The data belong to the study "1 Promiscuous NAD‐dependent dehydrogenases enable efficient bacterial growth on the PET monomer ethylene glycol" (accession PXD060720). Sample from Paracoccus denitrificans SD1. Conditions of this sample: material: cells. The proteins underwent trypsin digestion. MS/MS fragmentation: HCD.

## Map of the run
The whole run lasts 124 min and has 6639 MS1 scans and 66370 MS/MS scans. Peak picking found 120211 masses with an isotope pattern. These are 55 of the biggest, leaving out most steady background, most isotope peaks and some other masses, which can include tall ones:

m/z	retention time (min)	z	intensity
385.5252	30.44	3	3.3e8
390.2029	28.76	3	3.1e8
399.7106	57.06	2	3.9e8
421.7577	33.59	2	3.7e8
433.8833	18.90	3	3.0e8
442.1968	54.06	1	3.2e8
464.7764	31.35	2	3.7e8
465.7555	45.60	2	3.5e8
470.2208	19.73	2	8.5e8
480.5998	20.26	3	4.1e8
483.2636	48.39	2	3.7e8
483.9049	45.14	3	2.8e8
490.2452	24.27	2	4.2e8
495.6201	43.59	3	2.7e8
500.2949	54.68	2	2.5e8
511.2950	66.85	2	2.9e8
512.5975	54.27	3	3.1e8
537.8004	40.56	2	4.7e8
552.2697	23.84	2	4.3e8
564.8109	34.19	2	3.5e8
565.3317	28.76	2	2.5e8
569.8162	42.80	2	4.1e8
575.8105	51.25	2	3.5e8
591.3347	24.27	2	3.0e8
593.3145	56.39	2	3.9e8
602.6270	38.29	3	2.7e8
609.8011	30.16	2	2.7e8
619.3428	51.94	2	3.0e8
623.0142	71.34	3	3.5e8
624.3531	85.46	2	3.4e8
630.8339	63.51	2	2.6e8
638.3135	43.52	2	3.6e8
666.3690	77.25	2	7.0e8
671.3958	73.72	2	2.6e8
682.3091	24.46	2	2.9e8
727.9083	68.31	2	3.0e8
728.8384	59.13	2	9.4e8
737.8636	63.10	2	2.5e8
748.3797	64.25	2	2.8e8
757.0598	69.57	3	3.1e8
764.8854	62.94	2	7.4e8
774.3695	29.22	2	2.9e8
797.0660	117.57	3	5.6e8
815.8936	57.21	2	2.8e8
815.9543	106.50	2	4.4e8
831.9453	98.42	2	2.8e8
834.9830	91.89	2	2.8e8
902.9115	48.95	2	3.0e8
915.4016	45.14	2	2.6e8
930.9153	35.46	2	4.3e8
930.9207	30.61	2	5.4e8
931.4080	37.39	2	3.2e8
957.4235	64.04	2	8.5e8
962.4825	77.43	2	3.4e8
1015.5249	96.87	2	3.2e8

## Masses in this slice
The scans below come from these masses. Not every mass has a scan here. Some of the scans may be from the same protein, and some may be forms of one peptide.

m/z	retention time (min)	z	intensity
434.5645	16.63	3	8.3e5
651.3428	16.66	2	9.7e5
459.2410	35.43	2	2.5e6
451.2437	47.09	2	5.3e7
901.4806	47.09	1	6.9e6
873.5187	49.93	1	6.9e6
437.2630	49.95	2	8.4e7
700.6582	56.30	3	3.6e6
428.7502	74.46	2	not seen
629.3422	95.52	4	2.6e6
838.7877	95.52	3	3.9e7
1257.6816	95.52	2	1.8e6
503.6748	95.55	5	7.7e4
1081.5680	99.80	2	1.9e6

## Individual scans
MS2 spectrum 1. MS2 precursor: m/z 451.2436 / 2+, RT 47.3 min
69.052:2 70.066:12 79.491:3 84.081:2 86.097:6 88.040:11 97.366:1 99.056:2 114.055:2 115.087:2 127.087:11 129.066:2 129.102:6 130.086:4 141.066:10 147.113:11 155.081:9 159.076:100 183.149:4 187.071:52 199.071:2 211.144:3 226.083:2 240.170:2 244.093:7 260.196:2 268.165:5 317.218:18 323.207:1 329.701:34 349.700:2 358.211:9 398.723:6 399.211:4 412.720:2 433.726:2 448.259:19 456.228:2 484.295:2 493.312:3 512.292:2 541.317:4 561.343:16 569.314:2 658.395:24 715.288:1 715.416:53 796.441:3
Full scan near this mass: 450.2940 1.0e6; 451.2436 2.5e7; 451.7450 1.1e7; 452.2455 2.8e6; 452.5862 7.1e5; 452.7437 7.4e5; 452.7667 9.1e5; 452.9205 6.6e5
Call: DAGPLMGLK (confidence 99%)
Marked peaks: Imm-P at 70.066, Imm-K-NH3 at 84.081, Imm-L/I at 86.097, a1 at 88.040, internal GP-CO at 127.087, internal AG at 129.066, y1-H2O at 129.102, y1-NH3 at 130.086, y1 at 147.113, internal GP at 155.081, a2 at 159.076, internal PL-CO at 183.149, b2 at 187.071, internal PL at 211.144, b3-H2O at 226.083, b3 at 244.093, y2 at 260.196, internal GPL at 268.165, y3 at 317.218, y6²⁺ at 329.701, y7-NH3²⁺ at 349.700, y7²⁺ at 358.211, y4 at 448.259, internal PLMGL at 512.292, y5 at 561.343, y6 at 658.395, y7 at 715.416

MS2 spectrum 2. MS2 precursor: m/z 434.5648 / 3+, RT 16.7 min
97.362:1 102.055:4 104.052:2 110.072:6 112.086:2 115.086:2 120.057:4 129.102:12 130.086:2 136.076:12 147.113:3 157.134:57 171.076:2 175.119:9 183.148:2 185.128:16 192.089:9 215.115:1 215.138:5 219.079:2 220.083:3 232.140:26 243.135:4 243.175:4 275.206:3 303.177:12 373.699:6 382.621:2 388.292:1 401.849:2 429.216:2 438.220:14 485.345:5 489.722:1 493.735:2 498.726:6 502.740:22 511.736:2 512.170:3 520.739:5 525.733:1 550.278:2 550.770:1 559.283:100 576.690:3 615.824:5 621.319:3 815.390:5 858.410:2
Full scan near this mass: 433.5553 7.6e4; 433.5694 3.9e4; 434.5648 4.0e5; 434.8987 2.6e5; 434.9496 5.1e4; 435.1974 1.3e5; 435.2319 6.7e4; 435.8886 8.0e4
Call: AILEESRAEQR (confidence 99%)
Marked peaks: Imm-E at 102.055, Imm-R-NH3 at 112.086, a2 at 157.134, y1 at 175.119, b2 at 185.128, internal LE-CO at 215.138, internal LE at 243.135, y2 at 303.177, y6²⁺ at 373.699, y7-H2O²⁺ at 429.216, y7²⁺ at 438.220, y8-H2O²⁺ at 493.735, y8²⁺ at 502.740, y9-H2O²⁺ at 550.278, y9-NH3²⁺ at 550.770, y9²⁺ at 559.283, y10²⁺ at 615.824, y7-NH3 at 858.410

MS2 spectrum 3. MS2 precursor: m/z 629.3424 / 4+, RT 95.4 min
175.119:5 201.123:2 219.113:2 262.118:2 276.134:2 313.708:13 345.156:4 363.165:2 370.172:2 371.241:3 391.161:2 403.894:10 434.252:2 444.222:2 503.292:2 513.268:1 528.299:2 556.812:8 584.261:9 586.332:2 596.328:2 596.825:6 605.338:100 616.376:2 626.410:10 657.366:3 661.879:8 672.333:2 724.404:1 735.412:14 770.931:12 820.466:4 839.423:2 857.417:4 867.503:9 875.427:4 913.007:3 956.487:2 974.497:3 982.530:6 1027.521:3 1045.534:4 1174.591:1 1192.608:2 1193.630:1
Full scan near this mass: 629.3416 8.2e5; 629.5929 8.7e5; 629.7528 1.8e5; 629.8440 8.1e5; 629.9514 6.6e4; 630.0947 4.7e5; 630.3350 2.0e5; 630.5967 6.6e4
Call: GGFTVDLGGAVAFLPGSQVDVRPVR (confidence 99%)
Marked peaks: y1 at 175.119, internal TV at 201.123, internal AF at 219.113, b3 at 262.118, y5²⁺ at 313.708, b4-H2O at 345.156, b4 at 363.165, internal PGSQ at 370.172, y3 at 371.241, y11³⁺ at 403.894, b5-H2O at 444.222, y9²⁺ at 528.299, y10²⁺ at 556.812, y11-H2O²⁺ at 596.328, y11-NH3²⁺ at 596.825, y11²⁺ at 605.338, y5 at 626.410, y12²⁺ at 661.879, b7-H2O at 672.333, y6-NH3 at 724.404, y13²⁺ at 735.412, y14²⁺ at 770.931, y15²⁺ at 820.466, b10-H2O at 857.417, b10 at 875.427, y18²⁺ at 913.007, b11-H2O at 956.487, b11 at 974.497, b12-H2O at 1027.521, b12 at 1045.534, b13-H2O at 1174.591, b13 at 1192.608

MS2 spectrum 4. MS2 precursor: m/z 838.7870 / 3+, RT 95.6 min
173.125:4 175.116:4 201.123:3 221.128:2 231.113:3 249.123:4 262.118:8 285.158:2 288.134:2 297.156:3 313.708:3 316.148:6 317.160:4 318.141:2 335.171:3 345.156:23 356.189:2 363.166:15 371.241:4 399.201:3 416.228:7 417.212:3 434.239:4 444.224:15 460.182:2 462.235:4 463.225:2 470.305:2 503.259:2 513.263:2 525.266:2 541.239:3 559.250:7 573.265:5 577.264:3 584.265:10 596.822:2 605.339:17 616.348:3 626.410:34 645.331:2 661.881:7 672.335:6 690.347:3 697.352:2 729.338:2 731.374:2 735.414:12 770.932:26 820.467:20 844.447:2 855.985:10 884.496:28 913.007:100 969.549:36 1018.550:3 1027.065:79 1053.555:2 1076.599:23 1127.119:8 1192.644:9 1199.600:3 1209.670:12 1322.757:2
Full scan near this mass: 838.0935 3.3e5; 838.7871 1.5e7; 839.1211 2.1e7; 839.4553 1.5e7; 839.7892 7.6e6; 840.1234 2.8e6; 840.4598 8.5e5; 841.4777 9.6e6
The same neutral mass as scan 3, in a different charge state and at about the same time. Shared peaks include scan 3's y5, y5²⁺, y11²⁺, y12²⁺, y13²⁺, y14²⁺, y15²⁺ and y18²⁺.
Call: GGFTVDLGGAVAFLPGSQVDVRPVR (confidence 99%)
Marked peaks: internal TV at 201.123, internal FT-CO at 221.128, internal FT-H2O at 231.113, internal FT at 249.123, b3 at 262.118, y5²⁺ at 313.708, internal TVD at 316.148, a4 at 335.171, b4-H2O at 345.156, b4 at 363.166, y3 at 371.241, a5 at 434.239, b5-H2O at 444.224, b5 at 462.235, b6-H2O at 559.250, b6 at 577.264, internal PGSQVD at 584.265, y11-NH3²⁺ at 596.822, y11²⁺ at 605.339, y5 at 626.410, y12²⁺ at 661.881, b7-H2O at 672.335, b7 at 690.347, y13²⁺ at 735.414, y14²⁺ at 770.932, y15²⁺ at 820.467, y16²⁺ at 855.985, y17²⁺ at 884.496, y18²⁺ at 913.007, y19²⁺ at 969.549, y20-NH3²⁺ at 1018.550, y20²⁺ at 1027.065, y21²⁺ at 1076.599, y22²⁺ at 1127.119, y11-NH3 at 1192.644, y11 at 1209.670, y12 at 1322.757

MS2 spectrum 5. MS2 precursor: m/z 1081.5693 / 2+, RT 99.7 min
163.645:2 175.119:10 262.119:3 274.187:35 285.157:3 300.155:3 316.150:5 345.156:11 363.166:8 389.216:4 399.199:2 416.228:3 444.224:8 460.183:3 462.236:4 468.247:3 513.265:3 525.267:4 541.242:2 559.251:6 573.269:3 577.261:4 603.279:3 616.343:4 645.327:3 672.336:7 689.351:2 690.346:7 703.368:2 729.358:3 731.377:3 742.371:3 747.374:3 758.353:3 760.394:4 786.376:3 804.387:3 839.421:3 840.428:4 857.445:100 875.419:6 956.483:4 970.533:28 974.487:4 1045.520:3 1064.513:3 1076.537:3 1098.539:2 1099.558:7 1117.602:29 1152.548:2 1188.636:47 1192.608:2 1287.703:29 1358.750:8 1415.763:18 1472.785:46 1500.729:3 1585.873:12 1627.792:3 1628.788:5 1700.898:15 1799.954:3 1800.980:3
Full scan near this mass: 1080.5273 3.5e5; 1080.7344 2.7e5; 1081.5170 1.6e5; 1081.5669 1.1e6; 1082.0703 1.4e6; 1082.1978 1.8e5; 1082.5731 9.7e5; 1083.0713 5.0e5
Against scan 4, the neutral mass is about 352.22 Da lighter. Recurring here: scan 4's b3, b4, b5, b6 and b7. Moved by the same mass: that scan's y5 to 274.187 (y2 here), y11 to 857.445 (y8 here), y12 to 970.533 (y9 here).
Call: GGFTVDLGGAVAFLPGSQVDVR (confidence 99%)
Marked peaks: y1 at 175.119, b3 at 262.119, y2 at 274.187, internal GGAV at 285.157, internal TVD at 316.150, b4-H2O at 345.156, b4 at 363.166, y3 at 389.216, b5-H2O at 444.224, b5 at 462.236, b6-H2O at 559.251, b6 at 577.261, y5 at 616.343, b7-H2O at 672.336, b7 at 690.346, y6 at 703.368, b8-H2O at 729.358, b8 at 747.374, y7 at 760.394, b9-H2O at 786.376, b9 at 804.387, y8-NH3 at 840.428, y8 at 857.445, b10 at 875.419, b11-H2O at 956.483, y9 at 970.533, b11 at 974.487, b12 at 1045.520, y10 at 1117.602, y11 at 1188.636, b13 at 1192.608, y12 at 1287.703, y13 at 1358.750, y14 at 1415.763, y15 at 1472.785, y16 at 1585.873, y17 at 1700.898, y18 at 1799.954

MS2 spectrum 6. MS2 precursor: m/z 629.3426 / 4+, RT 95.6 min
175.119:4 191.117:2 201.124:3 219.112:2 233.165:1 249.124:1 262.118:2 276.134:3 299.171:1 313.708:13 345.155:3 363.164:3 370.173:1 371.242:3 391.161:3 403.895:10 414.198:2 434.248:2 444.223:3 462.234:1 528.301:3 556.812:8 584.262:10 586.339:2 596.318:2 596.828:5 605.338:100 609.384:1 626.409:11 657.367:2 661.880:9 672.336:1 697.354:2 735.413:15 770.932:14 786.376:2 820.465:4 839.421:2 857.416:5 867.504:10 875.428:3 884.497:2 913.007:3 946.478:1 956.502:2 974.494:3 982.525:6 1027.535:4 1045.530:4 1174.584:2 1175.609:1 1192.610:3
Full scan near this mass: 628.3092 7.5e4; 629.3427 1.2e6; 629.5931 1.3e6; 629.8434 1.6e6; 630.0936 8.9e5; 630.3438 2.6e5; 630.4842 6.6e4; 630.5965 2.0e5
The same precursor as scan 3 and at about the same time. Shared peaks include scan 3's y10²⁺, y11²⁺, y11³⁺, y12²⁺, y13²⁺, y14²⁺, y15²⁺ and y18²⁺.
Call: GGFTVDLGGAVAFLPGSQVDVRPVR (confidence 99%)
Marked peaks: y1 at 175.119, internal AF-CO at 191.117, internal TV at 201.124, internal AF at 219.112, internal FT at 249.124, b3 at 262.118, internal LGGA at 299.171, y5²⁺ at 313.708, b4-H2O at 345.155, b4 at 363.164, internal PGSQ at 370.173, y3 at 371.242, y11³⁺ at 403.895, b5-H2O at 444.223, b5 at 462.234, y9²⁺ at 528.301, y10²⁺ at 556.812, y11-NH3²⁺ at 596.828, y11²⁺ at 605.338, y5-NH3 at 609.384, y5 at 626.409, y12²⁺ at 661.880, b7-H2O at 672.336, y13²⁺ at 735.413, y14²⁺ at 770.932, b9-H2O at 786.376, y15²⁺ at 820.465, b10-H2O at 857.416, b10 at 875.428, y17²⁺ at 884.497, y18²⁺ at 913.007, b11 at 974.494, b12 at 1045.530, b13-H2O at 1174.584

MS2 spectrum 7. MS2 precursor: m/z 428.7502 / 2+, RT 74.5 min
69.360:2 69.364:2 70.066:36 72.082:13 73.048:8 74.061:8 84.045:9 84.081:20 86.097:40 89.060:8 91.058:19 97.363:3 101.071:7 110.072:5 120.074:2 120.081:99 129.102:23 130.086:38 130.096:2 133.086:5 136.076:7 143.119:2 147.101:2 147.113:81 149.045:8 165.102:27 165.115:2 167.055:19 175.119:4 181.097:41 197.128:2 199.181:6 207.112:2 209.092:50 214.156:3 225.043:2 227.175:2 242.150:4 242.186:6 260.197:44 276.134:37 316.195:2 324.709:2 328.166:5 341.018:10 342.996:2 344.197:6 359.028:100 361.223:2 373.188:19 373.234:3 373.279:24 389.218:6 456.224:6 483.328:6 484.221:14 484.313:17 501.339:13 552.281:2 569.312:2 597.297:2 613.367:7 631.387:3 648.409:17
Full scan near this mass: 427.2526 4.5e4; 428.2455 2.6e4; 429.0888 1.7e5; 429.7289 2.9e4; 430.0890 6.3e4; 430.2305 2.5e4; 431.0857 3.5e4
Call: (-17.03)-QPFQILK (confidence 99%)
Marked peaks: Imm-P at 70.066, a1 at 84.045, Imm-K-NH3 at 84.081, Imm-L/I at 86.097, Imm-Q at 101.071, Imm-F at 120.081, y1-H2O at 129.102, y1-NH3 at 130.086, y1 at 147.113, a2 at 181.097, internal IL-CO at 199.181, b2 at 209.092, internal QI-CO at 214.156, internal IL at 227.175, internal QI at 242.150, y2-H2O at 242.186, y2 at 260.197, internal FQ at 276.134, y5-NH3²⁺ at 316.195, y5²⁺ at 324.709, a3 at 328.166, internal PFQ at 373.188, y6²⁺ at 373.234, y3 at 373.279, internal FQI at 389.218, a4 at 456.224, y4-H2O at 483.328, b4 at 484.221, y4-NH3 at 484.313, y4 at 501.339, y5-NH3 at 631.387, y5 at 648.409

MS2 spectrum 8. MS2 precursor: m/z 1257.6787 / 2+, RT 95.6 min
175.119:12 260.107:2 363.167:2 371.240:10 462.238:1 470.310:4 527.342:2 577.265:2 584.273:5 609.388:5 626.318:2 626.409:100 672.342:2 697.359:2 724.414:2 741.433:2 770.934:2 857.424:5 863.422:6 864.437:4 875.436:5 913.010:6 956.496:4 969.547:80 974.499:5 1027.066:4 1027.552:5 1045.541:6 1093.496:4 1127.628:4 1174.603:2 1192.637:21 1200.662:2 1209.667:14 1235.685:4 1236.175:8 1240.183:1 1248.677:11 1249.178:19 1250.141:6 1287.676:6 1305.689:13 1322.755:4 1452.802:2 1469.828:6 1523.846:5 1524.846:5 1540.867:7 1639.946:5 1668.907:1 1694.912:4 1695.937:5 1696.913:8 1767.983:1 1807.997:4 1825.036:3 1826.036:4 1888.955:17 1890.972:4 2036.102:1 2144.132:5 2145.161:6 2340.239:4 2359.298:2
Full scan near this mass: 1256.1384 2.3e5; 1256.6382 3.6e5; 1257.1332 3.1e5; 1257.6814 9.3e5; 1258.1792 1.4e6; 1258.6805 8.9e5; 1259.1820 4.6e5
Same neutral mass as scan 6, at another charge and at about the same time. Recurring here: that scan's b10, b11, b12, y1, y3, y5, y14²⁺ and y18²⁺.
Call: GGFTVDLGGAVAFLPGSQVDVRPVR (confidence 99%)
Marked peaks: y1 at 175.119, b4 at 363.167, y3 at 371.240, b5 at 462.238, y4 at 527.342, b6 at 577.265, internal PGSQVD at 584.273, y5-NH3 at 609.388, y5 at 626.409, b7-H2O at 672.342, y6-NH3 at 724.414, y6 at 741.433, y14²⁺ at 770.934, b10-H2O at 857.424, b10 at 875.436, y18²⁺ at 913.010, b11-H2O at 956.496, y19²⁺ at 969.547, b11 at 974.499, y20²⁺ at 1027.066, b12 at 1045.541, b13-H2O at 1174.603, y11-NH3 at 1192.637, y23²⁺ at 1200.662, y11 at 1209.667, parent-H2O²⁺ at 1248.677, parent-NH3²⁺ at 1249.178, b14-H2O at 1287.676, b14 at 1305.689, y12 at 1322.755, y13-NH3 at 1452.802, y13 at 1469.828, y14-NH3 at 1523.846, y14-NH3 iso1 at 1524.846, y14 at 1540.867, y15 at 1639.946, y17 at 1767.983, y18-NH3 at 1807.997, y18 at 1825.036, y18 iso1 at 1826.036, b20 at 1888.955, y20-NH3 at 2036.102, b22 at 2144.132, b24 at 2340.239

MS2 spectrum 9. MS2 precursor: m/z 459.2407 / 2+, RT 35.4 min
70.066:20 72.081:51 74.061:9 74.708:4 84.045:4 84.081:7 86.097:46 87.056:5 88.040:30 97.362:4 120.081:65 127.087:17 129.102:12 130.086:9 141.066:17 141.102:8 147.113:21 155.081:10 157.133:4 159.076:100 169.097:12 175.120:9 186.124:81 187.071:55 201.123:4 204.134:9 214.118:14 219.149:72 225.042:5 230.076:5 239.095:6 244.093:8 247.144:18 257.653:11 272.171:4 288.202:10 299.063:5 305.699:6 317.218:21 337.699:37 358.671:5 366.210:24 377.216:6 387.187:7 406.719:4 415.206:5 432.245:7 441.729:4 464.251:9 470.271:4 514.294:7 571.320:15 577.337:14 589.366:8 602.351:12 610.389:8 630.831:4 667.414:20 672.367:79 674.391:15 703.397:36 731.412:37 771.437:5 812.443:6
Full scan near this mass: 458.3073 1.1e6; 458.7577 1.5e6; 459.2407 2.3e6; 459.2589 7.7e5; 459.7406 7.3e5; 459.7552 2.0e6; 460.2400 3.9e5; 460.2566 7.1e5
Against scan 1, this peptide measures about 15.99 Da heavier. Recurring here: that scan's b2, b3, y1 and y3. Moved by the same mass, divided by the ion's charge: scan 1's y4 to 464.251, y5 to 577.337, y6 to 674.391, y6²⁺ to 337.699, y7 to 731.412.
Call: DAGPLM(+15.99)GLK (confidence 99%)
Marked peaks: Imm-P at 70.066, Imm-K-NH3 at 84.081, Imm-L/I at 86.097, a1 at 88.040, y1-H2O at 129.102, y1-NH3 at 130.086, y1 at 147.113, a2 at 159.076, b2 at 187.071, b3 at 244.093, y6-CH4SO²⁺ at 305.699, y3 at 317.218, y6²⁺ at 337.699, y7²⁺ at 366.210, y4 at 464.251, y5 at 577.337, y6-CH4SO at 610.389, y7-CH4SO at 667.414, y6 at 674.391, y7 at 731.412

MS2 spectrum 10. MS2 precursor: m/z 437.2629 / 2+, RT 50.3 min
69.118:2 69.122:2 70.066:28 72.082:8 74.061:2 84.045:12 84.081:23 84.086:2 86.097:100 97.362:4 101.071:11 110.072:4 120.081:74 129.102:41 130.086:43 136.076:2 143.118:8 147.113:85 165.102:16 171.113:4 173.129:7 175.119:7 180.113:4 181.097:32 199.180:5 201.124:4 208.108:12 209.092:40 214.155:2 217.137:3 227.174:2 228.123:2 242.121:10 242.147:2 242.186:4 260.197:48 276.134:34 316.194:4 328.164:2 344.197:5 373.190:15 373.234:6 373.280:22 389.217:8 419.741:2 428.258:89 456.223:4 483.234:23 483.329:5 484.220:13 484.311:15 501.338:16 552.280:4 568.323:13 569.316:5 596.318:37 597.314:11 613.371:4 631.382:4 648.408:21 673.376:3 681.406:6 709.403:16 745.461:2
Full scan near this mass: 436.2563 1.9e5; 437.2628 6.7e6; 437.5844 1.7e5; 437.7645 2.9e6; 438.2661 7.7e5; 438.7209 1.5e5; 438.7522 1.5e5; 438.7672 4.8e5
Against scan 7, this peptide measures about 17.03 Da heavier. Recurring here: scan 7's y1, y2, y3, y4, y5 and y6²⁺.
Call: QPFQILK (confidence 99%)
Marked peaks: Imm-P at 70.066, Imm-Q-NH3 at 84.045, Imm-K-NH3 at 84.081, Imm-L/I at 86.097, a1 at 101.071, Imm-F at 120.081, y1-H2O at 129.102, y1-NH3 at 130.086, y1 at 147.113, internal IL-CO at 199.180, b2-H2O at 208.108, b2-NH3 at 209.092, internal IL at 227.174, y2-H2O at 242.186, y2 at 260.197, internal FQ at 276.134, y5-NH3²⁺ at 316.194, b3 at 373.190, y6²⁺ at 373.234, y3 at 373.280, internal FQI at 389.217, parent-H2O²⁺ at 428.258, b4-H2O at 483.234, y4-H2O at 483.329, b4-NH3 at 484.220, y4-NH3 at 484.311, y4 at 501.338, b5-H2O at 596.318, y5-NH3 at 631.382, y5 at 648.408, b6-H2O at 709.403, y6 at 745.461

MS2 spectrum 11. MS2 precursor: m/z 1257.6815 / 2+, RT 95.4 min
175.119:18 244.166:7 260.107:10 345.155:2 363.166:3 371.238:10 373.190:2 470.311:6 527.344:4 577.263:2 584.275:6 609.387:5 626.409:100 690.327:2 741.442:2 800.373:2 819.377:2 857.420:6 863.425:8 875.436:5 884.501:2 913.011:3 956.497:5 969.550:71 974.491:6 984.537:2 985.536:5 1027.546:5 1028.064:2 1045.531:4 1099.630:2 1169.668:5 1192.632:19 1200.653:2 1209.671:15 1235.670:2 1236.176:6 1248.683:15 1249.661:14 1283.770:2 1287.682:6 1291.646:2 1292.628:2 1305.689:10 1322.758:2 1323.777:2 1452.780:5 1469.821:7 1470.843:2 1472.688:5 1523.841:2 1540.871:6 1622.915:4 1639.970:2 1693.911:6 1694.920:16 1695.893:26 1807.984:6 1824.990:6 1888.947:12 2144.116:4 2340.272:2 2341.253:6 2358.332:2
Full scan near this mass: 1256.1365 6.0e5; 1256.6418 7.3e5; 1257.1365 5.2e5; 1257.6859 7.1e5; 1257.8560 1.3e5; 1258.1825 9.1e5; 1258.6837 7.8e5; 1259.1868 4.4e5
The same precursor as scan 8 and at about the same time. Shared peaks include that scan's y6, y11, y12, y13, y14, y18²⁺, y19²⁺ and y23²⁺.
Call: GGFTVDLGGAVAFLPGSQVDVRPVR (confidence 99%)
Marked peaks: y1 at 175.119, b4-H2O at 345.155, b4 at 363.166, y3 at 371.238, y4 at 527.344, b6 at 577.263, y5-NH3 at 609.387, y5 at 626.409, y6 at 741.442, b10-H2O at 857.420, b10 at 875.436, y17²⁺ at 884.501, y18²⁺ at 913.011, b11-H2O at 956.497, y19²⁺ at 969.550, b11 at 974.491, b12 at 1045.531, y11-NH3 at 1192.632, y23²⁺ at 1200.653, y11 at 1209.671, parent-H2O²⁺ at 1248.683, b14-H2O at 1287.682, b14 at 1305.689, y12 at 1322.758, y13-NH3 at 1452.780, y13 at 1469.821, y14-NH3 at 1523.841, y14 at 1540.871, y15-NH3 at 1622.915, y18-NH3 at 1807.984, y18 at 1824.990, b20 at 1888.947, b22 at 2144.116

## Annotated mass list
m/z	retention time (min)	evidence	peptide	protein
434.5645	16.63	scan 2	AILEESRAEQR	30S ribosomal protein S1 (A1B8K8)
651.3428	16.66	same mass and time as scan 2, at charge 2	AILEESRAEQR	30S ribosomal protein S1 (A1B8K8)
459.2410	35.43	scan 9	DAGPLM(+15.99)GLK	30S ribosomal protein S1 (A1B8K8)
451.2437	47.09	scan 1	DAGPLMGLK	30S ribosomal protein S1 (A1B8K8)
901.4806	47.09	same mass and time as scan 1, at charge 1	DAGPLMGLK	30S ribosomal protein S1 (A1B8K8)
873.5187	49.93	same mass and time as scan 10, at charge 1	QPFQILK	30S ribosomal protein S1 (A1B8K8)
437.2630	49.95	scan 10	QPFQILK	30S ribosomal protein S1 (A1B8K8)
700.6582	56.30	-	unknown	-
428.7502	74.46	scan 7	(-17.03)-QPFQILK	30S ribosomal protein S1 (A1B8K8)
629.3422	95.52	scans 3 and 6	GGFTVDLGGAVAFLPGSQVDVRPVR	30S ribosomal protein S1 (A1B8K8)
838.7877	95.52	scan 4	GGFTVDLGGAVAFLPGSQVDVRPVR	30S ribosomal protein S1 (A1B8K8)
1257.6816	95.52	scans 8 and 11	GGFTVDLGGAVAFLPGSQVDVRPVR	30S ribosomal protein S1 (A1B8K8)
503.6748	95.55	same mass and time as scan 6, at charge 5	GGFTVDLGGAVAFLPGSQVDVRPVR	30S ribosomal protein S1 (A1B8K8)
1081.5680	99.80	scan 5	GGFTVDLGGAVAFLPGSQVDVR	30S ribosomal protein S1 (A1B8K8)

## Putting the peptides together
- Scans 1, 2, 3, 4, 5, 6, 7, 8, 9, 10 and 11: 5 peptides of 30S ribosomal protein S1 (Pden_3786, A1B8K8). These scans cover residues 135-175 and 189-199 of its 571 residues.